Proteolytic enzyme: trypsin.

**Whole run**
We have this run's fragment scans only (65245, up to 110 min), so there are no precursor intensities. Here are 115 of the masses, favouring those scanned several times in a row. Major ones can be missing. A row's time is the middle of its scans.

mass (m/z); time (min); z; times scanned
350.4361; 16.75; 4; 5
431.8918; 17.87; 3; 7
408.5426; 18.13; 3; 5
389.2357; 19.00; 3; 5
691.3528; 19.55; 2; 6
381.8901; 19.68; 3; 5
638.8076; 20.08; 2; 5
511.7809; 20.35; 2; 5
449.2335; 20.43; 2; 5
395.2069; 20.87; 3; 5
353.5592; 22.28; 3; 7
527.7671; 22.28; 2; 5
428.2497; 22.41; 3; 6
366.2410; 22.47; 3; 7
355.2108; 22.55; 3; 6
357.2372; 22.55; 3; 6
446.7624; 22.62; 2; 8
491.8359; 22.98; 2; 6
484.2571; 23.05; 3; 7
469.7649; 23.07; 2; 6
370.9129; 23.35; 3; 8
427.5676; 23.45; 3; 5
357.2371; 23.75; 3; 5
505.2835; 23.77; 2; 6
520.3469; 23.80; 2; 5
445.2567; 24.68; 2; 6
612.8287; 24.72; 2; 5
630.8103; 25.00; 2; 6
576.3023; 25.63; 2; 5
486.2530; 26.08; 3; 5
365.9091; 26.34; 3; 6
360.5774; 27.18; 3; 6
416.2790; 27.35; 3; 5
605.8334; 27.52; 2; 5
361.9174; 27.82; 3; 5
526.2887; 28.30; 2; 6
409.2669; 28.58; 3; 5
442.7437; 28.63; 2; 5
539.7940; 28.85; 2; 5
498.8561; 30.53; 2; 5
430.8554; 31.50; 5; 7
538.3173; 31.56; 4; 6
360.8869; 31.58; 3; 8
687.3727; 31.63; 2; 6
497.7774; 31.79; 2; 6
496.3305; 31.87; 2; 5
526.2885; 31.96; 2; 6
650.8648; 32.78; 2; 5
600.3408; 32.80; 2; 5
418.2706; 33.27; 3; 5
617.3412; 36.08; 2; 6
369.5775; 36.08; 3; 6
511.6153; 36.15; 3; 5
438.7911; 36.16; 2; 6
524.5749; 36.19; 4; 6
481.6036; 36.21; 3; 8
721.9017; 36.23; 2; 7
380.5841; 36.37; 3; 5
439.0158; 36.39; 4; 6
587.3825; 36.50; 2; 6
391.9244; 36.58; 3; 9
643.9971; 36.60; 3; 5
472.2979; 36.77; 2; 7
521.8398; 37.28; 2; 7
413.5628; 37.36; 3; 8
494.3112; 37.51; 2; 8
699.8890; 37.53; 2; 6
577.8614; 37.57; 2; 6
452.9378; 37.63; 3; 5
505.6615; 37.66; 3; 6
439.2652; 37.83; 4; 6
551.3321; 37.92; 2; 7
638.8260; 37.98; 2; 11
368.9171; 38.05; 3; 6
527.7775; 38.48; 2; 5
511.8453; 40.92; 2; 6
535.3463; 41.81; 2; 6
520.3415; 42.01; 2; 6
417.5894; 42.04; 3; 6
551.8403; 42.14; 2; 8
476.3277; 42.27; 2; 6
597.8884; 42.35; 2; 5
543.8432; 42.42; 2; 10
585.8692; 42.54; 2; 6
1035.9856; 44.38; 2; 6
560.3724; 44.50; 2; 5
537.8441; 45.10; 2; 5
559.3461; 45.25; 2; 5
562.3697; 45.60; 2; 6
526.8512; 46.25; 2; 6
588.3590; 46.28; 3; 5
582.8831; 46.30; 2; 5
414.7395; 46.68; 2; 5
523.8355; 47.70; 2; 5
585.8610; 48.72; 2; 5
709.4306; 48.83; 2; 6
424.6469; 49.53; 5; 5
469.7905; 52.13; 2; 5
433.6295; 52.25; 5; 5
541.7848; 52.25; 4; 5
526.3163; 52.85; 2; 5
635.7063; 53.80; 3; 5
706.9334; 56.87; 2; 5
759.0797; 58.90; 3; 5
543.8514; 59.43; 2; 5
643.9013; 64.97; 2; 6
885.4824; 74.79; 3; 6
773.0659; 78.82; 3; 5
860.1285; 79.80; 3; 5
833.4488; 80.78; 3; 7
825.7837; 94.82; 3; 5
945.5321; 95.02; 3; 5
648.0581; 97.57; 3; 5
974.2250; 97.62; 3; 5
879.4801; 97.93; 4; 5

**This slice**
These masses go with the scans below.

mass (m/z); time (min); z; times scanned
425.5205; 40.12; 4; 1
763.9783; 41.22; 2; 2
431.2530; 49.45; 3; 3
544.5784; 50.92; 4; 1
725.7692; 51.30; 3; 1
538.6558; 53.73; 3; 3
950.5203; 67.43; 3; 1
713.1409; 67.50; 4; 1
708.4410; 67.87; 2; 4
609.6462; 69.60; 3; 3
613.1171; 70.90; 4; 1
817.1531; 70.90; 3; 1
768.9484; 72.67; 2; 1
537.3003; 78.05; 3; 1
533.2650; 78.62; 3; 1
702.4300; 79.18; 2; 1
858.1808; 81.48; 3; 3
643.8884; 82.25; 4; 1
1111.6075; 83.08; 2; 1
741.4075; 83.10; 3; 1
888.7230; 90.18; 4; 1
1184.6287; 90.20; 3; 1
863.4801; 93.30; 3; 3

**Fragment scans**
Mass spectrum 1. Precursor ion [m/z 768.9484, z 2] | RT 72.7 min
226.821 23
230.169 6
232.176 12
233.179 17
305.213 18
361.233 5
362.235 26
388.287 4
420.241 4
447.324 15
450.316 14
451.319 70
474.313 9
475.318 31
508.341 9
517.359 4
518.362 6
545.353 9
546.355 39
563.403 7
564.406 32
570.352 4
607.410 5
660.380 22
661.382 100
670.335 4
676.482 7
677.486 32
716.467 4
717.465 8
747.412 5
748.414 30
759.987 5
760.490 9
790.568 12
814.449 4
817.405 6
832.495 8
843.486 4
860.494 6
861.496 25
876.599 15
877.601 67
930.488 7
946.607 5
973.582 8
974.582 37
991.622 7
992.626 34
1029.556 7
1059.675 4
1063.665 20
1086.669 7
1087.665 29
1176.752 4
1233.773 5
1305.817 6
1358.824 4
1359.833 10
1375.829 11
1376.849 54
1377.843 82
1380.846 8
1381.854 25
Interpretation: (+304.21)-DSYFLVGK(+304.21) (confidence 0.90)
Peak labels:
226.821 23 ?
230.169 6 ?
232.176 12 ?
233.179 17 ?
305.213 18 whole tag
361.233 5 ?
362.235 26 ?
388.287 4 ?
420.241 4 b1
447.324 15 ?
450.316 14 ?
451.319 70 y1
474.313 9 ?
475.318 31 ?
508.341 9 y2
517.359 4 ?
518.362 6 ?
545.353 9 ?
546.355 39 ?
563.403 7 ?
564.406 32 ?
570.352 4 ?
607.410 5 y3
660.380 22 ?
661.382 100 ?
670.335 4 b3
676.482 7 ?
677.486 32 ?
716.467 4 ?
717.465 8 ?
747.412 5 ?
748.414 30 ?
759.987 5 ?
760.490 9 ?
790.568 12 ?
814.449 4 ?
817.405 6 b4
832.495 8 ?
843.486 4 ?
860.494 6 ?
861.496 25 ?
876.599 15 ?
877.601 67 ?
930.488 7 b5
946.607 5 ?
973.582 8 ?
974.582 37 ?
991.622 7 ?
992.626 34 ?
1029.556 7 b6
1059.675 4 ?
1063.665 20 ?
1086.669 7 ?
1087.665 29 ?
1176.752 4 ?
1233.773 5 ?
1305.817 6 ?
1358.824 4 ?
1359.833 10 ?
1375.829 11 ?
1376.849 54 ?
1377.843 82 ?
1380.846 8 ?
1381.854 25 ?

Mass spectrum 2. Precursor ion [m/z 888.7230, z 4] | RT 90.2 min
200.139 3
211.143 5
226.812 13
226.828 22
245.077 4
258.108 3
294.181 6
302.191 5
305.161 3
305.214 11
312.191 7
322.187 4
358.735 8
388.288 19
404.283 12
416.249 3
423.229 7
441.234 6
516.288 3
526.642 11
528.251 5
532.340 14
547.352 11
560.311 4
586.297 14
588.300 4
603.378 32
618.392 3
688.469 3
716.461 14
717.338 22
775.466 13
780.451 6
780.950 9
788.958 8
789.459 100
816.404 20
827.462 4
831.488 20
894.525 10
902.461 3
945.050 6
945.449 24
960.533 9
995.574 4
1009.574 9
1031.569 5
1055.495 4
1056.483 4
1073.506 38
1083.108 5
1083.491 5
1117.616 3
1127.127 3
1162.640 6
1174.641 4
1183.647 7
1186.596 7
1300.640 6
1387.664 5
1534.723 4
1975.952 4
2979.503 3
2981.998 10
Interpretation: (+304.21)-VQALDEANK(+304.21)PLTEFSNIQEVMYTFR (confidence 0.99)
Peak labels:
200.139 3 ?
211.143 5 internal PL
226.812 13 ?
226.828 22 ?
245.077 4 internal DE
258.108 3 internal QE
294.181 6 internal PLT-18
302.191 5 ?
305.161 3 y2-17
305.214 11 whole tag
312.191 7 internal PLT
322.187 4 y2
358.735 8 ?
388.288 19 ?
404.283 12 b1
416.249 3 ?
423.229 7 ?
441.234 6 internal PLTE
516.288 3 ?
526.642 11 ?
528.251 5 y8-18^2+
532.340 14 b2
547.352 11 internal NK(+304.21)
560.311 4 ?
586.297 14 y4
588.300 4 internal PLTEF
603.378 32 b3
618.392 3 internal ANK(+304.21)
688.469 3 a4
716.461 14 b4
717.338 22 y5
775.466 13 ?
780.451 6 b9-18^2+
780.950 9 b9-17^2+
788.958 8 ?
789.459 100 b9^2+
816.404 20 y6
827.462 4 ?
831.488 20 b5
894.525 10 b11^2+
902.461 3 ?
945.050 6 b12^2+
945.449 24 y7
960.533 9 b6
995.574 4 ?
1009.574 9 b13^2+
1031.569 5 b7
1055.495 4 y8-18
1056.483 4 y8-17
1073.506 38 y8
1083.108 5 b14^2+
1083.491 5 ?
1117.616 3 b15-18^2+
1127.127 3 ?
1162.640 6 ?
1174.641 4 b16-18^2+
1183.647 7 b16^2+
1186.596 7 y9
1300.640 6 y10
1387.664 5 y11
1534.723 4 y12
1975.952 4 ?
2979.503 3 ?
2981.998 10 ?

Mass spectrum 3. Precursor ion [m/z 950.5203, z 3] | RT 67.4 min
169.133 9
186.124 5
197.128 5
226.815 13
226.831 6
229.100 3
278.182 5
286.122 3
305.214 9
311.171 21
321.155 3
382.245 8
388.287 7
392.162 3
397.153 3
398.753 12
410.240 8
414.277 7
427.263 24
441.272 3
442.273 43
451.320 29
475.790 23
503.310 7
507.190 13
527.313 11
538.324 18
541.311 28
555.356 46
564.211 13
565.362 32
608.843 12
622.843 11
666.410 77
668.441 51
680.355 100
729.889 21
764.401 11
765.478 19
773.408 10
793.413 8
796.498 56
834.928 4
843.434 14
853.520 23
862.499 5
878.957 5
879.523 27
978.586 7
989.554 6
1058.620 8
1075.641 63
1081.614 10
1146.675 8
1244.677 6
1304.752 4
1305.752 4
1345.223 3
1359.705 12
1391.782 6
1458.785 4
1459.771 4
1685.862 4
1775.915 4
Interpretation: (+304.21)-HIIQGPMYDVSGTAPVNVTNK(+304.21) (confidence 0.99)
Peak labels:
169.133 9 internal PV-28
186.124 5 ?
197.128 5 internal PV
226.815 13 ?
226.831 6 ?
229.100 3 internal PM
278.182 5 b2^2+
286.122 3 internal GPM
305.214 9 whole tag
311.171 21 internal PVN
321.155 3 ?
382.245 8 ?
388.287 7 ?
392.162 3 internal PMY
397.153 3 ?
398.753 12 b4^2+
410.240 8 internal PVNV
414.277 7 a1
427.263 24 b5^2+
441.272 3 ?
442.273 43 b1
451.320 29 y1
475.790 23 b6^2+
503.310 7 ?
507.190 13 internal PMYD
527.313 11 ?
538.324 18 y7^2+
541.311 28 b7^2+
555.356 46 b2
564.211 13 ?
565.362 32 y2
608.843 12 ?
622.843 11 b8^2+
666.410 77 y3
668.441 51 b3
680.355 100 b9^2+
729.889 21 b10^2+
764.401 11 b11-18^2+
765.478 19 y4
773.408 10 b11^2+
793.413 8 ?
796.498 56 b4
834.928 4 ?
843.434 14 b13-18^2+
853.520 23 b5
862.499 5 y5-17
878.957 5 b14-18^2+
879.523 27 y5
978.586 7 y6
989.554 6 ?
1058.620 8 y7-17
1075.641 63 y7
1081.614 10 b7
1146.675 8 y8
1244.677 6 b8
1304.752 4 y10
1305.752 4 y10 isotope
1345.223 3 ?
1359.705 12 b9
1391.782 6 y11
1458.785 4 b10
1459.771 4 ?
1685.862 4 b13-18
1775.915 4 ?

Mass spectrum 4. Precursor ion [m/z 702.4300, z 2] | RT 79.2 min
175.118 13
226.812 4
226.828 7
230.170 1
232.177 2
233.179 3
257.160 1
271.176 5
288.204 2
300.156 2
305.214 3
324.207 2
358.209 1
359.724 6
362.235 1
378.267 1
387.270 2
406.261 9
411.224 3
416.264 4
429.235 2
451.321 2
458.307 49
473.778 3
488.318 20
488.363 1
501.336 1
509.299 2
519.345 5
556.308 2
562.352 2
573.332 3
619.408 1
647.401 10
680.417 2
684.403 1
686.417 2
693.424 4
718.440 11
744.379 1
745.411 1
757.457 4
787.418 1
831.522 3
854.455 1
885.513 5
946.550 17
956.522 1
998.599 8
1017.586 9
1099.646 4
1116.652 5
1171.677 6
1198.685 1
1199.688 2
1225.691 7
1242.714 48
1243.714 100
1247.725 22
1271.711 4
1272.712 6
Interpretation: (+304.21)-TLQALDAVIR (confidence 0.99)
Peak labels:
175.118 13 y1
226.812 4 ?
226.828 7 ?
230.170 1 ?
232.177 2 ?
233.179 3 ?
257.160 1 ?
271.176 5 y2-17
288.204 2 y2
300.156 2 internal ALD
305.214 3 whole tag
324.207 2 ?
358.209 1 ?
359.724 6 ?
362.235 1 ?
378.267 1 a1
387.270 2 y3
406.261 9 b1
411.224 3 ?
416.264 4 ?
429.235 2 ?
451.321 2 ?
458.307 49 y4
473.778 3 ?
488.318 20 ?
488.363 1 ?
501.336 1 b2-18
509.299 2 ?
519.345 5 b2
556.308 2 y5-17
562.352 2 ?
573.332 3 y5
619.408 1 a3
647.401 10 b3
680.417 2 ?
684.403 1 ?
686.417 2 y6
693.424 4 parent-18^2+
718.440 11 b4
744.379 1 ?
745.411 1 ?
757.457 4 y7
787.418 1 ?
831.522 3 b5
854.455 1 ?
885.513 5 y8
946.550 17 b6
956.522 1 ?
998.599 8 y9
1017.586 9 b7
1099.646 4 ?
1116.652 5 b8
1171.677 6 ?
1198.685 1 ?
1199.688 2 ?
1225.691 7 ?
1242.714 48 ?
1243.714 100 ?
1247.725 22 ?
1271.711 4 ?
1272.712 6 ?

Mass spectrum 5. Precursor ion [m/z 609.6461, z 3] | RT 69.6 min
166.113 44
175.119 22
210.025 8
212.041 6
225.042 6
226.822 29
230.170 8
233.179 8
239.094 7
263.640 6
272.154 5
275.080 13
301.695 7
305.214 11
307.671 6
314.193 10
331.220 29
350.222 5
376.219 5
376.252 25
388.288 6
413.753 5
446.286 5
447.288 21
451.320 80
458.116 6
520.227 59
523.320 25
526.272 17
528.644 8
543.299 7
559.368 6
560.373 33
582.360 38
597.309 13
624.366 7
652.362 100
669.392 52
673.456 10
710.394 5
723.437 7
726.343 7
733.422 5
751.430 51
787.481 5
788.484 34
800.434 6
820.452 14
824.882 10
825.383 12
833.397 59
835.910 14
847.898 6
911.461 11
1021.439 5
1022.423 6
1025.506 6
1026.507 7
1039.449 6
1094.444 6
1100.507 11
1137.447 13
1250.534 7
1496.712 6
Interpretation: (+304.21)-AFEVC(+57.02)NMSMK(+304.21) as its M+2 isotope (confidence 0.80); else (+304.21)-AFEVC(+57.02)N(+0.98)MSMK(+304.21) as its M+1 isotope (confidence 0.05)
Peak labels (first sequence):
166.113 44 ?
175.119 22 ?
210.025 8 ?
212.041 6 ?
225.042 6 ?
226.822 29 ?
230.170 8 ?
233.179 8 ?
239.094 7 ?
263.640 6 ?
272.154 5 ?
275.080 13 ?
301.695 7 ?
305.214 11 whole tag
307.671 6 ?
314.193 10 ?
331.220 29 ?
350.222 5 ?
376.219 5 ?
376.252 25 b1
388.288 6 ?
413.753 5 ?
446.286 5 ?
447.288 21 ?
451.320 80 y1
458.116 6 ?
520.227 59 ?
523.320 25 b2
526.272 17 ?
528.644 8 ?
543.299 7 ?
559.368 6 ?
560.373 33 ?
582.360 38 y2
597.309 13 ?
624.366 7 a3
652.362 100 b3
669.392 52 y3
673.456 10 ?
710.394 5 ?
723.437 7 a4
726.343 7 ?
733.422 5 b4-18
751.430 51 b4
787.481 5 ?
788.484 34 ?
800.434 6 y4
820.452 14 ?
824.882 10 ?
825.383 12 ?
833.397 59 ?
835.910 14 ?
847.898 6 ?
911.461 11 b5
1021.439 5 ?
1022.423 6 ?
1025.506 6 b6
1026.507 7 b6 isotope
1039.449 6 ?
1094.444 6 ?
1100.507 11 ?
1137.447 13 ?
1250.534 7 ?
1496.712 6 ?

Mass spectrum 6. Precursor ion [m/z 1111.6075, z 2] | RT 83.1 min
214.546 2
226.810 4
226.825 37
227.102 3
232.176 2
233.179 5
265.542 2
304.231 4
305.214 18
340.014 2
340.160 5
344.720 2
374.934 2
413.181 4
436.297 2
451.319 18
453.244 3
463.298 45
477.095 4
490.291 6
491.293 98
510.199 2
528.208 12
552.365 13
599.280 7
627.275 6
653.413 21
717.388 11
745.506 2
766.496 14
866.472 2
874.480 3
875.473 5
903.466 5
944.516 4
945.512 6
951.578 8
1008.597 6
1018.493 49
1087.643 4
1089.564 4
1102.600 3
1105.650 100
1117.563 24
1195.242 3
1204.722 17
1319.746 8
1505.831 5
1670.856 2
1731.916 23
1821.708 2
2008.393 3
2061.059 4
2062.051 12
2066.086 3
Interpretation: (+304.21)-WPEWDVPGGQLTTK(+304.21) (confidence 0.99)
Peak labels:
214.546 2 ?
226.810 4 ?
226.825 37 ?
227.102 3 internal PE
232.176 2 ?
233.179 5 ?
265.542 2 ?
304.231 4 ?
305.214 18 whole tag
340.014 2 ?
340.160 5 internal PGGQ
344.720 2 ?
374.934 2 ?
413.181 4 internal PEW
436.297 2 ?
451.319 18 y1
453.244 3 internal PGGQL
463.298 45 a1
477.095 4 ?
490.291 6 ?
491.293 98 b1
510.199 2 ?
528.208 12 internal PEWD
552.365 13 y2
599.280 7 ?
627.275 6 internal PEWDV
653.413 21 y3
717.388 11 b3
745.506 2 ?
766.496 14 y4
866.472 2 ?
874.480 3 ?
875.473 5 a4
903.466 5 b4
944.516 4 ?
945.512 6 ?
951.578 8 y6
1008.597 6 y7
1018.493 49 b5
1087.643 4 y8-18
1089.564 4 a6
1102.600 3 parent-18^2+
1105.650 100 y8
1117.563 24 b6
1195.242 3 ?
1204.722 17 y9
1319.746 8 y10
1505.831 5 y11
1670.856 2 b12
1731.916 23 y13
1821.708 2 ?
2008.393 3 ?
2061.059 4 ?
2062.051 12 ?
2066.086 3 ?

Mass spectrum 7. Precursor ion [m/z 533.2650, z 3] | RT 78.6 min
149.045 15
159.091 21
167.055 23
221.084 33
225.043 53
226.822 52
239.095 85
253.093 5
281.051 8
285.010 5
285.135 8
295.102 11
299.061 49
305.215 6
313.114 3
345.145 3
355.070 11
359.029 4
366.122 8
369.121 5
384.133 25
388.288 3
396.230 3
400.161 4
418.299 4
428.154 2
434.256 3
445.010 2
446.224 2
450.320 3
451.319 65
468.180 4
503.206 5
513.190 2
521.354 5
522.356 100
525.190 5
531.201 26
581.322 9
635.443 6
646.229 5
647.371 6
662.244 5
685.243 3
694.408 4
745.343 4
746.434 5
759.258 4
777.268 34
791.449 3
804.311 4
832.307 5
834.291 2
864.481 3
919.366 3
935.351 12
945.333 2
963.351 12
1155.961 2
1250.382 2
Interpretation: MDHFMDWLAK(+304.21) (confidence 0.99)
Peak labels:
149.045 15 ?
159.091 21 imm(W)
167.055 23 ?
221.084 33 ?
225.043 53 ?
226.822 52 ?
239.095 85 ?
253.093 5 ?
281.051 8 ?
285.010 5 ?
285.135 8 ?
295.102 11 ?
299.061 49 ?
305.215 6 whole tag
313.114 3 ?
345.145 3 ?
355.070 11 ?
359.029 4 ?
366.122 8 b3-18
369.121 5 ?
384.133 25 b3
388.288 3 ?
396.230 3 ?
400.161 4 internal DHF
418.299 4 ?
428.154 2 ?
434.256 3 ?
445.010 2 ?
446.224 2 ?
450.320 3 ?
451.319 65 y1
468.180 4 ?
503.206 5 a4
513.190 2 b4-18
521.354 5 ?
522.356 100 y2
525.190 5 ?
531.201 26 b4
581.322 9 ?
635.443 6 y3
646.229 5 ?
647.371 6 ?
662.244 5 b5
685.243 3 ?
694.408 4 ?
745.343 4 ?
746.434 5 ?
759.258 4 b6-18
777.268 34 b6
791.449 3 ?
804.311 4 ?
832.307 5 ?
834.291 2 ?
864.481 3 ?
919.366 3 ?
935.351 12 a7
945.333 2 b7-18
963.351 12 b7
1155.961 2 ?
1250.382 2 ?

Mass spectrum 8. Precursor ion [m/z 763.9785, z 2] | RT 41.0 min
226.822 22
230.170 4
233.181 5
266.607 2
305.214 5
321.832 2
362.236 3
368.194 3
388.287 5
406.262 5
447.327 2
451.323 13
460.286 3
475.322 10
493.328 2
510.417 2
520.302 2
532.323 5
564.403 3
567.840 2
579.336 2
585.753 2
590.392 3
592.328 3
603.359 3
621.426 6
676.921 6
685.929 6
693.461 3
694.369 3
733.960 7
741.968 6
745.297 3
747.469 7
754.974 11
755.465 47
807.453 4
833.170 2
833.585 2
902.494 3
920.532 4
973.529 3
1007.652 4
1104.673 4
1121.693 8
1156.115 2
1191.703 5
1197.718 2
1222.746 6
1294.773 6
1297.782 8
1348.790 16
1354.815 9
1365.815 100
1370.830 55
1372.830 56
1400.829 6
Interpretation: (+304.21)-TNSSIIK(+304.21)R (confidence 0.99)
Peak labels:
226.822 22 ?
230.170 4 ?
233.181 5 ?
266.607 2 ?
305.214 5 whole tag
321.832 2 ?
362.236 3 ?
368.194 3 ?
388.287 5 ?
406.262 5 b1
447.327 2 ?
451.323 13 ?
460.286 3 ?
475.322 10 ?
493.328 2 ?
510.417 2 ?
520.302 2 b2
532.323 5 ?
564.403 3 ?
567.840 2 ?
579.336 2 a3
585.753 2 ?
590.392 3 y2-17
592.328 3 ?
603.359 3 ?
621.426 6 ?
676.921 6 b7^2+
685.929 6 ?
693.461 3 ?
694.369 3 b4
733.960 7 ?
741.968 6 ?
745.297 3 ?
747.469 7 ?
754.974 11 parent-18^2+
755.465 47 parent-17^2+
807.453 4 b5
833.170 2 ?
833.585 2 y4
902.494 3 ?
920.532 4 b6
973.529 3 ?
1007.652 4 y6
1104.673 4 y7-17
1121.693 8 y7
1156.115 2 ?
1191.703 5 ?
1197.718 2 ?
1222.746 6 ?
1294.773 6 ?
1297.782 8 ?
1348.790 16 ?
1354.815 9 ?
1365.815 100 ?
1370.830 55 ?
1372.830 56 ?
1400.829 6 ?

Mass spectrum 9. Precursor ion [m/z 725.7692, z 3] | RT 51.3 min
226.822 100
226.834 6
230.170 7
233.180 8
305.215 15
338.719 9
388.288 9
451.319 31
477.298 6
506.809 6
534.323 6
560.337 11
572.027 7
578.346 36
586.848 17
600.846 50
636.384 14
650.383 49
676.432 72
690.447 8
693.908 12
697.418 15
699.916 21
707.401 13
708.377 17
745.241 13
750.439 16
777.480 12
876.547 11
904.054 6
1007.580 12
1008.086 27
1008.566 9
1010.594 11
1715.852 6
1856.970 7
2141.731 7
Interpretation: (+304.21)-K(+304.21)NEGYVVTPQK(+304.21) (confidence 0.99)
Peak labels:
226.822 100 ?
226.834 6 ?
230.170 7 ?
233.180 8 ?
305.215 15 whole tag
338.719 9 y3^2+
388.288 9 ?
451.319 31 y1
477.298 6 ?
506.809 6 ?
534.323 6 ?
560.337 11 ?
572.027 7 ?
578.346 36 ?
586.848 17 ?
600.846 50 b5^2+
636.384 14 ?
650.383 49 b6^2+
676.432 72 y3
690.447 8 ?
693.908 12 ?
697.418 15 ?
699.916 21 b7^2+
707.401 13 ?
708.377 17 ?
745.241 13 ?
750.439 16 b8^2+
777.480 12 y4
876.547 11 y5
904.054 6 ?
1007.580 12 ?
1008.086 27 ?
1008.566 9 ?
1010.594 11 ?
1715.852 6 ?
1856.970 7 ?
2141.731 7 ?

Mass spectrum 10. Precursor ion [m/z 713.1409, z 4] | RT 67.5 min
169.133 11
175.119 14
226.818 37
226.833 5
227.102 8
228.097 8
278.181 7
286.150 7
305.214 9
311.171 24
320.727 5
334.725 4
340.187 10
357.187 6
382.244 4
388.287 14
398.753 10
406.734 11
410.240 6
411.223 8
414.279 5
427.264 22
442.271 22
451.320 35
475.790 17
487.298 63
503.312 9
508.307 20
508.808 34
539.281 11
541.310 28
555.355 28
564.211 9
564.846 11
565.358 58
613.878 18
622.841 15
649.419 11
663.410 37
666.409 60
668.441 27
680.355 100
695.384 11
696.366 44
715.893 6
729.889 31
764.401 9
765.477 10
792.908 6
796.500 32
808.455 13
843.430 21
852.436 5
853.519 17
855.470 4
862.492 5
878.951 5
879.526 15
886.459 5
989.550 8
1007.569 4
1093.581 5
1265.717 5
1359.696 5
The same neutral mass as scan 3, at another charge and at about the same time. Shared peaks include that scan's b9, b9^2+, b10^2+, y1, y2, y3, y4 and y5.
Interpretation: (+304.21)-HIIQGPMYDVSGTAPVNVTNK(+304.21) (confidence 0.99)
Peak labels:
169.133 11 ?
175.119 14 ?
226.818 37 ?
226.833 5 ?
227.102 8 ?
228.097 8 ?
278.181 7 b2^2+
286.150 7 ?
305.214 9 whole tag
311.171 24 internal PVN
320.727 5 ?
334.725 4 b3^2+
340.187 10 ?
357.187 6 ?
382.244 4 ?
388.287 14 ?
398.753 10 b4^2+
406.734 11 ?
410.240 6 internal PVNV
411.223 8 ?
414.279 5 a1
427.264 22 b5^2+
442.271 22 b1
451.320 35 y1
475.790 17 b6^2+
487.298 63 ?
503.312 9 ?
508.307 20 ?
508.808 34 ?
539.281 11 ?
541.310 28 b7^2+
555.355 28 b2
564.211 9 ?
564.846 11 ?
565.358 58 y2
613.878 18 ?
622.841 15 b8^2+
649.419 11 ?
663.410 37 ?
666.409 60 y3
668.441 27 b3
680.355 100 b9^2+
695.384 11 ?
696.366 44 ?
715.893 6 ?
729.889 31 b10^2+
764.401 9 b11-18^2+
765.477 10 y4
792.908 6 b12-18^2+
796.500 32 b4
808.455 13 ?
843.430 21 b13-18^2+
852.436 5 b13^2+
853.519 17 b5
855.470 4 ?
862.492 5 y5-17
878.951 5 b14-18^2+
879.526 15 y5
886.459 5 ?
989.550 8 ?
1007.569 4 ?
1093.581 5 ?
1265.717 5 ?
1359.696 5 b9

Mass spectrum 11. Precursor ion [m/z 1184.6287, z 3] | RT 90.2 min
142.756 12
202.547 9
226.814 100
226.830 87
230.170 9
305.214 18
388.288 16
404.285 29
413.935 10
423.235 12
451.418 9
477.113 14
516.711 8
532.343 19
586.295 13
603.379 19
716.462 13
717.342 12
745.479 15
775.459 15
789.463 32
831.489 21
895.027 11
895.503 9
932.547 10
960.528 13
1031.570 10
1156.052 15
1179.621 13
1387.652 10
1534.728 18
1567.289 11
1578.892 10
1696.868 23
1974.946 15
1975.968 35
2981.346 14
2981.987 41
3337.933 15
Same neutral mass as scan 2, in a different charge state and at about the same time. The peaks in common include that scan's b5, b6, b7, b9^2+, y4, y5, y11 and y12.
Interpretation: (+304.21)-VQALDEANK(+304.21)PLTEFSNIQEVMYTFR (confidence 0.99)
Peak labels:
142.756 12 ?
202.547 9 ?
226.814 100 ?
226.830 87 ?
230.170 9 ?
305.214 18 whole tag
388.288 16 ?
404.285 29 b1
413.935 10 ?
423.235 12 y3
451.418 9 ?
477.113 14 ?
516.711 8 ?
532.343 19 b2
586.295 13 y4
603.379 19 b3
716.462 13 b4
717.342 12 y5
745.479 15 ?
775.459 15 ?
789.463 32 b9^2+
831.489 21 b5
895.027 11 ?
895.503 9 ?
932.547 10 ?
960.528 13 b6
1031.570 10 b7
1156.052 15 ?
1179.621 13 ?
1387.652 10 y11
1534.728 18 y12
1567.289 11 ?
1578.892 10 ?
1696.868 23 ?
1974.946 15 y16
1975.968 35 ?
2981.346 14 ?
2981.987 41 ?
3337.933 15 ?

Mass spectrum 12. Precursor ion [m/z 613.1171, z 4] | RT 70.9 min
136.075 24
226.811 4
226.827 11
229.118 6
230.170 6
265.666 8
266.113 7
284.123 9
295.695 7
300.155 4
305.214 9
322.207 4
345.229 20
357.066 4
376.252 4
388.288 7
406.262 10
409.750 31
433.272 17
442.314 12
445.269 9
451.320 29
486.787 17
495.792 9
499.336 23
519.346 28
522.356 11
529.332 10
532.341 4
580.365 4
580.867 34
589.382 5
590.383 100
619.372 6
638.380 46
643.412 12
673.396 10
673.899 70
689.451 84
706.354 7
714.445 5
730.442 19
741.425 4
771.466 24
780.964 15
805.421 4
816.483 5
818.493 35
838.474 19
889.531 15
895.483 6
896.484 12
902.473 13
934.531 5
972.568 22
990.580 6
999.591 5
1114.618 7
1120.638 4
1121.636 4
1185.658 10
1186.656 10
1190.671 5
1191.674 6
Interpretation: (+304.21)-TIAVEATLADYNK(+304.21)K(+304.21) (confidence 0.99)
Peak labels:
136.075 24 imm(Y)
226.811 4 ?
226.827 11 ?
229.118 6 internal VE
230.170 6 ?
265.666 8 ?
266.113 7 ?
284.123 9 ?
295.695 7 ?
300.155 4 internal AVE
305.214 9 whole tag
322.207 4 ?
345.229 20 ?
357.066 4 ?
376.252 4 ?
388.288 7 ?
406.262 10 b1
409.750 31 ?
433.272 17 ?
442.314 12 y2^2+
445.269 9 ?
451.320 29 y1
486.787 17 ?
495.792 9 ?
499.336 23 y3^2+
519.346 28 b2
522.356 11 ?
529.332 10 ?
532.341 4 ?
580.365 4 ?
580.867 34 y4^2+
589.382 5 ?
590.383 100 b3
619.372 6 ?
638.380 46 y5^2+
643.412 12 ?
673.396 10 ?
673.899 70 y6^2+
689.451 84 b4
706.354 7 ?
714.445 5 ?
730.442 19 y7^2+
741.425 4 ?
771.466 24 ?
780.964 15 y8^2+
805.421 4 ?
816.483 5 y9^2+
818.493 35 b5
838.474 19 ?
889.531 15 b6
895.483 6 ?
896.484 12 ?
902.473 13 ?
934.531 5 ?
972.568 22 b7-18
990.580 6 b7
999.591 5 ?
1114.618 7 ?
1120.638 4 ?
1121.636 4 ?
1185.658 10 ?
1186.656 10 ?
1190.671 5 ?
1191.674 6 ?

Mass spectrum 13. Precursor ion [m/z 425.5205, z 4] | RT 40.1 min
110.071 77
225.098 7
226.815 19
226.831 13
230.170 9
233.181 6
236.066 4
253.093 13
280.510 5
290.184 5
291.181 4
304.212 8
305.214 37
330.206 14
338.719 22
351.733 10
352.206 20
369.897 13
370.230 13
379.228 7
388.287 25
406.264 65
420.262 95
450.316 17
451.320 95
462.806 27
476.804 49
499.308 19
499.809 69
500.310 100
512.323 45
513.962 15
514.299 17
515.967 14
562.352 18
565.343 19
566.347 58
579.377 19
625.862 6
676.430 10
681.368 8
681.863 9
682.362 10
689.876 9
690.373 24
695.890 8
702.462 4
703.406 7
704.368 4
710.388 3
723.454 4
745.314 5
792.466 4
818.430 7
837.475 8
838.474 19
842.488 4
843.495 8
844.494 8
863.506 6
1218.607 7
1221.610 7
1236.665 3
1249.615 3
Interpretation: (+304.21)-RLQHIAPQK(+304.21) (confidence 0.99)
Peak labels:
110.071 77 imm(H)
225.098 7 ?
226.815 19 ?
226.831 13 ?
230.170 9 ?
233.181 6 ?
236.066 4 ?
253.093 13 ?
280.510 5 b4^3+
290.184 5 ?
291.181 4 ?
304.212 8 ?
305.214 37 whole tag
330.206 14 y3-17^2+
338.719 22 y3^2+
351.733 10 b3^2+
352.206 20 ?
369.897 13 ?
370.230 13 ?
379.228 7 ?
388.287 25 ?
406.264 65 ?
420.262 95 b4^2+
450.316 17 ?
451.320 95 y1
462.806 27 ?
476.804 49 b5^2+
499.308 19 y6^2+
499.809 69 ?
500.310 100 ?
512.323 45 b6^2+
513.962 15 ?
514.299 17 ?
515.967 14 ?
562.352 18 y2-17
565.343 19 ?
566.347 58 ?
579.377 19 y2
625.862 6 ?
676.430 10 y3
681.368 8 ?
681.863 9 ?
682.362 10 ?
689.876 9 ?
690.373 24 ?
695.890 8 ?
702.462 4 b3
703.406 7 ?
704.368 4 ?
710.388 3 ?
723.454 4 ?
745.314 5 ?
792.466 4 ?
818.430 7 ?
837.475 8 ?
838.474 19 ?
842.488 4 ?
843.495 8 ?
844.494 8 ?
863.506 6 ?
1218.607 7 ?
1221.610 7 ?
1236.665 3 ?
1249.615 3 ?

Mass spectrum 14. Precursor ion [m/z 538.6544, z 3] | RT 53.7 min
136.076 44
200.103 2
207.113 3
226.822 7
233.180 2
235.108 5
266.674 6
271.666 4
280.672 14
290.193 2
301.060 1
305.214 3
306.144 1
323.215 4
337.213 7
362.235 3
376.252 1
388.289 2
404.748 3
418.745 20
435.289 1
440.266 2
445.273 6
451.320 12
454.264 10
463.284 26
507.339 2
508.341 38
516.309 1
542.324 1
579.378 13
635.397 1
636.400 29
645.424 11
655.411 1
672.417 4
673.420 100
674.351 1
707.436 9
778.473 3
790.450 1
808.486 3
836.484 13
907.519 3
Interpretation: (+304.21)-GTPIYAAGAGK(+304.21) (confidence 0.99)
Peak labels:
136.076 44 imm(Y)
200.103 2 internal AAG
207.113 3 internal YA-28
226.822 7 ?
233.180 2 ?
235.108 5 internal YA
266.674 6 ?
271.666 4 ?
280.672 14 ?
290.193 2 y3^2+
301.060 1 ?
305.214 3 whole tag
306.144 1 internal YAA
323.215 4 ?
337.213 7 ?
362.235 3 b1
376.252 1 ?
388.289 2 ?
404.748 3 ?
418.745 20 ?
435.289 1 a2
440.266 2 ?
445.273 6 b2-18
451.320 12 y1
454.264 10 ?
463.284 26 b2
507.339 2 ?
508.341 38 y2
516.309 1 ?
542.324 1 b3-18
579.378 13 y3
635.397 1 ?
636.400 29 y4
645.424 11 a4
655.411 1 b4-18
672.417 4 ?
673.420 100 b4
674.351 1 ?
707.436 9 y5
778.473 3 y6
790.450 1 ?
808.486 3 a5
836.484 13 b5
907.519 3 b6

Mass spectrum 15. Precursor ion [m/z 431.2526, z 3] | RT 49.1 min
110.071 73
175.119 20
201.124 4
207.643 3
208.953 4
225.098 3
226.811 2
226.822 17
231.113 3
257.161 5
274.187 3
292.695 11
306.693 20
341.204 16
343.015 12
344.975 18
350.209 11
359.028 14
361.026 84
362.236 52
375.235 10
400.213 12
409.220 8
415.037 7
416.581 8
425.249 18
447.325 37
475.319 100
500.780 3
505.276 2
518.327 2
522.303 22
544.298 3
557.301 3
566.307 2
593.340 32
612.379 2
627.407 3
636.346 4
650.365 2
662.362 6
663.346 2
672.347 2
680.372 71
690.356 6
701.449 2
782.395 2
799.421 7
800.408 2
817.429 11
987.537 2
Interpretation: (+304.21)-GLHSAFTVR (confidence 0.99)
Peak labels:
110.071 73 imm(H)
175.119 20 y1
201.124 4 internal TV
207.643 3 ?
208.953 4 ?
225.098 3 internal HS
226.811 2 ?
226.822 17 ?
231.113 3 ?
257.161 5 y2-17
274.187 3 y2
292.695 11 ?
306.693 20 b3^2+
341.204 16 b4-18^2+
343.015 12 ?
344.975 18 ?
350.209 11 b4^2+
359.028 14 ?
361.026 84 ?
362.236 52 b1
375.235 10 y3
400.213 12 y7-18^2+
409.220 8 y7^2+
415.037 7 ?
416.581 8 ?
425.249 18 parent-18^3+
447.325 37 a2
475.319 100 b2
500.780 3 b7-18^2+
505.276 2 y4-17
518.327 2 ?
522.303 22 y4
544.298 3 ?
557.301 3 ?
566.307 2 ?
593.340 32 y5
612.379 2 b3
627.407 3 ?
636.346 4 ?
650.365 2 ?
662.362 6 y6-18
663.346 2 y6-17
672.347 2 ?
680.372 71 y6
690.356 6 ?
701.449 2 ?
782.395 2 ?
799.421 7 y7-18
800.408 2 y7-17
817.429 11 y7
987.537 2 ?

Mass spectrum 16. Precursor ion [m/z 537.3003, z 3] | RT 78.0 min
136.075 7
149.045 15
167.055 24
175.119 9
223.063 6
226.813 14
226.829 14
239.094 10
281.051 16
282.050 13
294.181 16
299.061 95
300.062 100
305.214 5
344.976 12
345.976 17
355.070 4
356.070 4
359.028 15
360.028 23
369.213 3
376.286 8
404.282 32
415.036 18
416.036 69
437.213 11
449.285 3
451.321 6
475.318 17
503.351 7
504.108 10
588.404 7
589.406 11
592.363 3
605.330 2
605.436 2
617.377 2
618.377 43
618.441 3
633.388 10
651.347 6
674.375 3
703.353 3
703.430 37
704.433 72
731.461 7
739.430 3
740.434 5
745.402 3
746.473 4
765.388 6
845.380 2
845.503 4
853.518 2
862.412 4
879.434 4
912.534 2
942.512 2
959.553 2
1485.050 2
Interpretation: (+304.21)-VVDLNNLTFDR (confidence 0.99)
Peak labels:
136.075 7 ?
149.045 15 ?
167.055 24 ?
175.119 9 y1
223.063 6 ?
226.813 14 ?
226.829 14 ?
239.094 10 ?
281.051 16 ?
282.050 13 ?
294.181 16 ?
299.061 95 ?
300.062 100 ?
305.214 5 whole tag
344.976 12 ?
345.976 17 ?
355.070 4 ?
356.070 4 ?
359.028 15 ?
360.028 23 ?
369.213 3 ?
376.286 8 a1
404.282 32 b1
415.036 18 ?
416.036 69 ?
437.213 11 y3
449.285 3 ?
451.321 6 ?
475.318 17 ?
503.351 7 b2
504.108 10 ?
588.404 7 ?
589.406 11 ?
592.363 3 ?
605.330 2 ?
605.436 2 ?
617.377 2 ?
618.377 43 b3
618.441 3 ?
633.388 10 ?
651.347 6 y5
674.375 3 ?
703.353 3 ?
703.430 37 ?
704.433 72 ?
731.461 7 b4
739.430 3 ?
740.434 5 ?
745.402 3 ?
746.473 4 ?
765.388 6 y6
845.380 2 ?
845.503 4 b5
853.518 2 ?
862.412 4 y7-17
879.434 4 y7
912.534 2 ?
942.512 2 b6-17
959.553 2 b6
1485.050 2 ?

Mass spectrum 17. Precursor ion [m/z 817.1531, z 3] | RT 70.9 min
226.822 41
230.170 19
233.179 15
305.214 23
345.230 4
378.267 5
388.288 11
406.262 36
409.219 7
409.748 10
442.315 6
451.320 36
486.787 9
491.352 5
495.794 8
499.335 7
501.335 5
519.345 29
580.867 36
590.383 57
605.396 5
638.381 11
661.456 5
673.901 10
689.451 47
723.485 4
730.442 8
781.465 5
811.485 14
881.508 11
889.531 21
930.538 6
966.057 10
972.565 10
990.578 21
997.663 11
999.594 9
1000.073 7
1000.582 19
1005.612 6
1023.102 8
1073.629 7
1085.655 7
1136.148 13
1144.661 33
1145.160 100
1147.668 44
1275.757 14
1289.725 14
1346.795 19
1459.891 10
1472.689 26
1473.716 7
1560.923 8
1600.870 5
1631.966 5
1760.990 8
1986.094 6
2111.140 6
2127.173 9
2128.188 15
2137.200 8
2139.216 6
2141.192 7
Same neutral mass as scan 12, at another charge and at about the same time. Shared peaks include scan 12's b7, y1, y2^2+, y3^2+, y4^2+, y5^2+, y6^2+ and y7^2+.
Interpretation: (+304.21)-TIAVEATLADYNK(+304.21)K(+304.21) (confidence 0.99)
Peak labels:
226.822 41 ?
230.170 19 ?
233.179 15 ?
305.214 23 whole tag
345.230 4 ?
378.267 5 a1
388.288 11 ?
406.262 36 b1
409.219 7 ?
409.748 10 ?
442.315 6 y2^2+
451.320 36 y1
486.787 9 ?
491.352 5 a2
495.794 8 ?
499.335 7 y3^2+
501.335 5 b2-18
519.345 29 b2
580.867 36 y4^2+
590.383 57 b3
605.396 5 ?
638.381 11 y5^2+
661.456 5 a4
673.901 10 y6^2+
689.451 47 b4
723.485 4 ?
730.442 8 y7^2+
781.465 5 ?
811.485 14 parent-17^3+
881.508 11 ?
889.531 21 b6
930.538 6 y11^2+
966.057 10 y12^2+
972.565 10 b7-18
990.578 21 b7
997.663 11 y3
999.594 9 ?
1000.073 7 b13^2+
1000.582 19 ?
1005.612 6 ?
1023.102 8 ?
1073.629 7 ?
1085.655 7 b8-18
1136.148 13 ?
1144.661 33 ?
1145.160 100 ?
1147.668 44 ?
1275.757 14 y5
1289.725 14 b10
1346.795 19 y6
1459.891 10 ?
1472.689 26 ?
1473.716 7 ?
1560.923 8 y8
1600.870 5 ?
1631.966 5 y9
1760.990 8 y10
1986.094 6 ?
2111.140 6 ?
2127.173 9 ?
2128.188 15 ?
2137.200 8 ?
2139.216 6 ?
2141.192 7 ?

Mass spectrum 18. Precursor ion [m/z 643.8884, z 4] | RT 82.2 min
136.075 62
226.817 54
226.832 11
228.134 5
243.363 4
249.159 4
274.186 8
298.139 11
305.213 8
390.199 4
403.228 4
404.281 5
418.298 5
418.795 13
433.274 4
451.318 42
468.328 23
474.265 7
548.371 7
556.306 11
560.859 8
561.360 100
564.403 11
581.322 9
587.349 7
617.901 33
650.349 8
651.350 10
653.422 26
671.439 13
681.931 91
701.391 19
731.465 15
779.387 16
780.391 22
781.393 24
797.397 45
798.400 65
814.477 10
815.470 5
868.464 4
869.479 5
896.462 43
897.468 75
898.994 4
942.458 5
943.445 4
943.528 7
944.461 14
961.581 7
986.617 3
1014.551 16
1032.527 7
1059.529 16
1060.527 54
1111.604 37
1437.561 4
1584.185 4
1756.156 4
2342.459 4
Interpretation: (+304.21)-K(+304.21)VVADIAGVPAQ(+0.98)INIAEVR (confidence 0.98)
Peak labels:
136.075 62 ?
226.817 54 ?
226.832 11 ?
228.134 5 internal AGV
243.363 4 ?
249.159 4 ?
274.186 8 y2
298.139 11 internal PAQ(+0.98)
305.213 8 whole tag
390.199 4 ?
403.228 4 y3
404.281 5 ?
418.298 5 ?
418.795 13 b2^2+
433.274 4 ?
451.318 42 ?
468.328 23 b3^2+
474.265 7 y4
548.371 7 ?
556.306 11 y10^2+
560.859 8 ?
561.360 100 b5^2+
564.403 11 ?
581.322 9 ?
587.349 7 y5
617.901 33 b6^2+
650.349 8 ?
651.350 10 ?
653.422 26 b7^2+
671.439 13 ?
681.931 91 b8^2+
701.391 19 y6
731.465 15 b9^2+
779.387 16 ?
780.391 22 ?
781.393 24 ?
797.397 45 ?
798.400 65 ?
814.477 10 y7
815.470 5 ?
868.464 4 ?
869.479 5 ?
896.462 43 ?
897.468 75 ?
898.994 4 ?
942.458 5 ?
943.445 4 ?
943.528 7 ?
944.461 14 ?
961.581 7 ?
986.617 3 ?
1014.551 16 y9
1032.527 7 ?
1059.529 16 ?
1060.527 54 ?
1111.604 37 y10
1437.561 4 ?
1584.185 4 ?
1756.156 4 ?
2342.459 4 ?

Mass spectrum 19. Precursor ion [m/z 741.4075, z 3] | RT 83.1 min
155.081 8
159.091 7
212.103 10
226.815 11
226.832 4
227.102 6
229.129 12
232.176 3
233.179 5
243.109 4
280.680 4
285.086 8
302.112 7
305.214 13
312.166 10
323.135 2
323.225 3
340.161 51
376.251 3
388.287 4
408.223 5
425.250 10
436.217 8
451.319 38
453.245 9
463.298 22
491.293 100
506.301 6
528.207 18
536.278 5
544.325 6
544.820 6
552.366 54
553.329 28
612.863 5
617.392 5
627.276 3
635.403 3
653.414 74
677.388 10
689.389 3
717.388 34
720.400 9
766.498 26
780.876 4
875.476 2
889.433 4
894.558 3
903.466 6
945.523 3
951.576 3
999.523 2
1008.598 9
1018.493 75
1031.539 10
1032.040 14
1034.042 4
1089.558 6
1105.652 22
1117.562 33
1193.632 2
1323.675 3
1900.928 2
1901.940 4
Same neutral mass as scan 6, in a different charge state and at about the same time. Shared peaks include that scan's b6, y1, y2, y3, y4, y6, y7 and y8.
Interpretation: (+304.21)-WPEWDVPGGQLTTK(+304.21) (confidence 0.99)
Peak labels:
155.081 8 internal PG
159.091 7 imm(W)
212.103 10 internal PGG
226.815 11 ?
226.832 4 ?
227.102 6 internal PE
229.129 12 ?
232.176 3 ?
233.179 5 ?
243.109 4 internal GGQ
280.680 4 ?
285.086 8 ?
302.112 7 internal WD
305.214 13 whole tag
312.166 10 ?
323.135 2 ?
323.225 3 ?
340.161 51 internal PGGQ
376.251 3 ?
388.287 4 ?
408.223 5 ?
425.250 10 ?
436.217 8 ?
451.319 38 y1
453.245 9 internal PGGQL
463.298 22 a1
491.293 100 b1
506.301 6 ?
528.207 18 internal PEWD
536.278 5 ?
544.325 6 y8-18^2+
544.820 6 y8-17^2+
552.366 54 y2
553.329 28 y8^2+
612.863 5 ?
617.392 5 ?
627.276 3 internal PEWDV
635.403 3 y3-18
653.414 74 y3
677.388 10 ?
689.389 3 a3
717.388 34 b3
720.400 9 ?
766.498 26 y4
780.876 4 ?
875.476 2 a4
889.433 4 ?
894.558 3 y5
903.466 6 b4
945.523 3 ?
951.576 3 y6
999.523 2 ?
1008.598 9 y7
1018.493 75 b5
1031.539 10 ?
1032.040 14 ?
1034.042 4 ?
1089.558 6 ?
1105.652 22 y8
1117.562 33 b6
1193.632 2 ?
1323.675 3 ?
1900.928 2 ?
1901.940 4 ?

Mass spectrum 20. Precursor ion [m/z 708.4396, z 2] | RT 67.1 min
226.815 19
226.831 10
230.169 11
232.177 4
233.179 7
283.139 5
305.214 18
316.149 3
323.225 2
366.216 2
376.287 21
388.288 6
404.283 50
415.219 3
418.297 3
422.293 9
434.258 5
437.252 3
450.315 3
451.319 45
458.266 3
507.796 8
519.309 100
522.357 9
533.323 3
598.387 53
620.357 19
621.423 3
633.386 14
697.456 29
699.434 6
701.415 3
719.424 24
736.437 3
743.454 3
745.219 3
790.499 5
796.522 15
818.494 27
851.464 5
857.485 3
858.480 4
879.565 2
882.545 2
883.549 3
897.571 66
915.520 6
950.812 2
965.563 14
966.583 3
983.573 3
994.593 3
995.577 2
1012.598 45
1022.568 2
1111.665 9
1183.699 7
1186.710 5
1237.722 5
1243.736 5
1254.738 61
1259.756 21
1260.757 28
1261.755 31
Interpretation: (+304.21)-VN(+0.98)TVVFK(+304.21) (confidence 0.99)
Peak labels:
226.815 19 ?
226.831 10 ?
230.169 11 ?
232.177 4 ?
233.179 7 ?
283.139 5 ?
305.214 18 whole tag
316.149 3 internal N(+0.98)TV
323.225 2 ?
366.216 2 ?
376.287 21 a1
388.288 6 ?
404.283 50 b1
415.219 3 internal N(+0.98)TVV
418.297 3 ?
422.293 9 ?
434.258 5 ?
437.252 3 ?
450.315 3 ?
451.319 45 y1
458.266 3 ?
507.796 8 ?
519.309 100 b2
522.357 9 ?
533.323 3 ?
598.387 53 y2
620.357 19 b3
621.423 3 ?
633.386 14 ?
697.456 29 y3
699.434 6 parent-18^2+
701.415 3 b4-18
719.424 24 b4
736.437 3 ?
743.454 3 ?
745.219 3 ?
790.499 5 a5
796.522 15 y4
818.494 27 b5
851.464 5 ?
857.485 3 ?
858.480 4 ?
879.565 2 y5-18
882.545 2 ?
883.549 3 ?
897.571 66 y5
915.520 6 ?
950.812 2 ?
965.563 14 b6
966.583 3 ?
983.573 3 ?
994.593 3 y6-18
995.577 2 y6-17
1012.598 45 y6
1022.568 2 ?
1111.665 9 ?
1183.699 7 ?
1186.710 5 ?
1237.722 5 ?
1243.736 5 ?
1254.738 61 ?
1259.756 21 ?
1260.757 28 ?
1261.755 31 ?

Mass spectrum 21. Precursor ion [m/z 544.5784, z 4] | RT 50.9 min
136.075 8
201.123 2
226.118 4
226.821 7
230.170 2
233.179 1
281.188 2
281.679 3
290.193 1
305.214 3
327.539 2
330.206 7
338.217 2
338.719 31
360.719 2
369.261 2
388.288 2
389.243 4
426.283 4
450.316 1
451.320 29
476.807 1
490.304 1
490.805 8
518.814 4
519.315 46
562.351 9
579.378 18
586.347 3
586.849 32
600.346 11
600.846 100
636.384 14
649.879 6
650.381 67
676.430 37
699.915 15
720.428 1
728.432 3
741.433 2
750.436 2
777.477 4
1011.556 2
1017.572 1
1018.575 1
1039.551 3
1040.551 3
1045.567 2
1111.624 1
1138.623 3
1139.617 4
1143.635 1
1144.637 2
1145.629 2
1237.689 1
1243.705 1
Same neutral mass as scan 9, in a different charge state and at about the same time. Recurring here: scan 9's b5^2+, b6^2+, b7^2+, b8^2+, y1, y3, y3^2+ and y4.
Interpretation: (+304.21)-K(+304.21)NEGYVVTPQK(+304.21) (confidence 0.99)
Peak labels:
136.075 8 imm(Y)
201.123 2 internal VT
226.118 4 internal PQ
226.821 7 ?
230.170 2 ?
233.179 1 ?
281.188 2 ?
281.679 3 y2-17^2+
290.193 1 y2^2+
305.214 3 whole tag
327.539 2 ?
330.206 7 y3-17^2+
338.217 2 ?
338.719 31 y3^2+
360.719 2 ?
369.261 2 b1^2+
388.288 2 ?
389.243 4 y4^2+
426.283 4 b2^2+
450.316 1 ?
451.320 29 y1
476.807 1 ?
490.304 1 ?
490.805 8 b3^2+
518.814 4 ?
519.315 46 b4^2+
562.351 9 y2-17
579.378 18 y2
586.347 3 ?
586.849 32 ?
600.346 11 ?
600.846 100 b5^2+
636.384 14 ?
649.879 6 ?
650.381 67 b6^2+
676.430 37 y3
699.915 15 b7^2+
720.428 1 ?
728.432 3 ?
741.433 2 b8-18^2+
750.436 2 b8^2+
777.477 4 y4
1011.556 2 ?
1017.572 1 ?
1018.575 1 ?
1039.551 3 ?
1040.551 3 ?
1045.567 2 ?
1111.624 1 ?
1138.623 3 ?
1139.617 4 ?
1143.635 1 ?
1144.637 2 ?
1145.629 2 ?
1237.689 1 ?
1243.705 1 ?

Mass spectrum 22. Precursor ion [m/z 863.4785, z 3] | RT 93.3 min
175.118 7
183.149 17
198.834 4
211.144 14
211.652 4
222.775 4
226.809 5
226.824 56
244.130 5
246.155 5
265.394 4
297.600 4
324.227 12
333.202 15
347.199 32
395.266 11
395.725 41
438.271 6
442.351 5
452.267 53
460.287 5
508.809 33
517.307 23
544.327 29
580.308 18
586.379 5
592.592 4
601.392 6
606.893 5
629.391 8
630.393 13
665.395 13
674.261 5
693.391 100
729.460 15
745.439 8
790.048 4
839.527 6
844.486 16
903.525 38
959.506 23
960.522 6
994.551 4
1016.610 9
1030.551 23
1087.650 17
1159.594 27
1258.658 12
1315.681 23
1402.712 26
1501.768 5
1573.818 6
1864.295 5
Interpretation: (+304.21)-AM(+15.99)GLPLLAVSGVEADDVIGTLAR (confidence 0.99)
Peak labels:
175.118 7 y1
183.149 17 internal LP-28
198.834 4 ?
211.144 14 internal LP
211.652 4 ?
222.775 4 ?
226.809 5 ?
226.824 56 ?
244.130 5 internal VSG
246.155 5 y2
265.394 4 ?
297.600 4 ?
324.227 12 internal LPL
333.202 15 ?
347.199 32 ?
395.266 11 internal PLLA
395.725 41 ?
438.271 6 ?
442.351 5 ?
452.267 53 ?
460.287 5 y4
508.809 33 ?
517.307 23 y5
544.327 29 ?
580.308 18 b3
586.379 5 ?
592.592 4 ?
601.392 6 ?
606.893 5 ?
629.391 8 b4-64
630.393 13 y6
665.395 13 a4
674.261 5 ?
693.391 100 b4
729.460 15 y7
745.439 8 ?
790.048 4 ?
839.527 6 b6-64
844.486 16 y8
903.525 38 b6
959.506 23 y9
960.522 6 ?
994.551 4 ?
1016.610 9 b7
1030.551 23 y10
1087.650 17 b8
1159.594 27 y11
1258.658 12 y12
1315.681 23 y13
1402.712 26 y14
1501.768 5 y15
1573.818 6 ?
1864.295 5 ?

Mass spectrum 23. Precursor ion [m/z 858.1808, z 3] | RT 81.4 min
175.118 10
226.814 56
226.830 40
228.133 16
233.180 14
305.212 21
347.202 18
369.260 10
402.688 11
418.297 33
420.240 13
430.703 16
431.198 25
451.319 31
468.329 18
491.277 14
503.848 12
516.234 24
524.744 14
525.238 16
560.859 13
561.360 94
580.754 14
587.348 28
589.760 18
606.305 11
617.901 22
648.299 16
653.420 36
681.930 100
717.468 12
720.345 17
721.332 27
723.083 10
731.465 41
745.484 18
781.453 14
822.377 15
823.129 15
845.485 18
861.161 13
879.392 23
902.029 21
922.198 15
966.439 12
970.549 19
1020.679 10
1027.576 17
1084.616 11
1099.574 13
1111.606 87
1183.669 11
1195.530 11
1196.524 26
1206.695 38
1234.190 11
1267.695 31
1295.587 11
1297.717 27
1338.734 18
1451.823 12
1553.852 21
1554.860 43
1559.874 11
The same neutral mass as scan 18, in a different charge state. A modification may sit on another residue here, which would move the fragments between the two sites. The peaks in common include that scan's b3^2+, b5^2+, b6^2+, b7^2+, b8^2+, b9^2+, y5 and y10.
Interpretation: (+304.21)-K(+304.21)VVADIAGVPAQIN(+0.98)IAEVR (confidence 0.75); else (+304.21)-K(+304.21)VVADIAGVPAQ(+0.98)INIAEVR (confidence 0.20)
Peak labels (first sequence):
175.118 10 y1
226.814 56 ?
226.830 40 ?
228.133 16 internal AGV
233.180 14 ?
305.212 21 whole tag
347.202 18 ?
369.260 10 b1^2+
402.688 11 ?
418.297 33 ?
420.240 13 ?
430.703 16 ?
431.198 25 ?
451.319 31 ?
468.329 18 b3^2+
491.277 14 ?
503.848 12 b4^2+
516.234 24 ?
524.744 14 ?
525.238 16 ?
560.859 13 ?
561.360 94 b5^2+
580.754 14 ?
587.348 28 y5
589.760 18 ?
606.305 11 ?
617.901 22 b6^2+
648.299 16 ?
653.420 36 b7^2+
681.930 100 b8^2+
717.468 12 ?
720.345 17 ?
721.332 27 ?
723.083 10 ?
731.465 41 b9^2+
745.484 18 ?
781.453 14 ?
822.377 15 ?
823.129 15 ?
845.485 18 ?
861.161 13 ?
879.392 23 ?
902.029 21 ?
922.198 15 ?
966.439 12 ?
970.549 19 ?
1020.679 10 ?
1027.576 17 ?
1084.616 11 ?
1099.574 13 ?
1111.606 87 y10
1183.669 11 ?
1195.530 11 ?
1196.524 26 ?
1206.695 38 ?
1234.190 11 ?
1267.695 31 y12
1295.587 11 ?
1297.717 27 ?
1338.734 18 y13
1451.823 12 y14
1553.852 21 ?
1554.860 43 ?
1559.874 11 ?

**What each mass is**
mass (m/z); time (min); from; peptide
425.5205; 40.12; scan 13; (+304.21)-RLQHIAPQK(+304.21)
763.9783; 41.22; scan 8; (+304.21)-TNSSIIK(+304.21)R
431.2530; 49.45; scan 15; (+304.21)-GLHSAFTVR
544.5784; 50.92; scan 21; (+304.21)-K(+304.21)NEGYVVTPQK(+304.21)
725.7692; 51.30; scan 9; (+304.21)-K(+304.21)NEGYVVTPQK(+304.21)
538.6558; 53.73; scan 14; (+304.21)-GTPIYAAGAGK(+304.21)
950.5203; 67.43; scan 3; (+304.21)-HIIQGPMYDVSGTAPVNVTNK(+304.21)
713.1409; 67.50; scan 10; (+304.21)-HIIQGPMYDVSGTAPVNVTNK(+304.21)
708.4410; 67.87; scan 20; (+304.21)-VN(+0.98)TVVFK(+304.21)
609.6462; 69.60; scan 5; (+304.21)-AFEVC(+57.02)NMSMK(+304.21) as its M+2 isotope (uncertain)
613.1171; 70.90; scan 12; (+304.21)-TIAVEATLADYNK(+304.21)K(+304.21)
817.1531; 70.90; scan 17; (+304.21)-TIAVEATLADYNK(+304.21)K(+304.21)
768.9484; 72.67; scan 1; (+304.21)-DSYFLVGK(+304.21)
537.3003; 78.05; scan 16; (+304.21)-VVDLNNLTFDR
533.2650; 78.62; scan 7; MDHFMDWLAK(+304.21)
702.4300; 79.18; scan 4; (+304.21)-TLQALDAVIR
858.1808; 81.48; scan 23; (+304.21)-K(+304.21)VVADIAGVPAQIN(+0.98)IAEVR (site uncertain)
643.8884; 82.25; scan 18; (+304.21)-K(+304.21)VVADIAGVPAQ(+0.98)INIAEVR
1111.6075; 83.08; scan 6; (+304.21)-WPEWDVPGGQLTTK(+304.21)
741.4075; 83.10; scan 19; (+304.21)-WPEWDVPGGQLTTK(+304.21)
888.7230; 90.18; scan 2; (+304.21)-VQALDEANK(+304.21)PLTEFSNIQEVMYTFR
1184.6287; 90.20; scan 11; (+304.21)-VQALDEANK(+304.21)PLTEFSNIQEVMYTFR
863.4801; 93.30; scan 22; (+304.21)-AM(+15.99)GLPLLAVSGVEADDVIGTLAR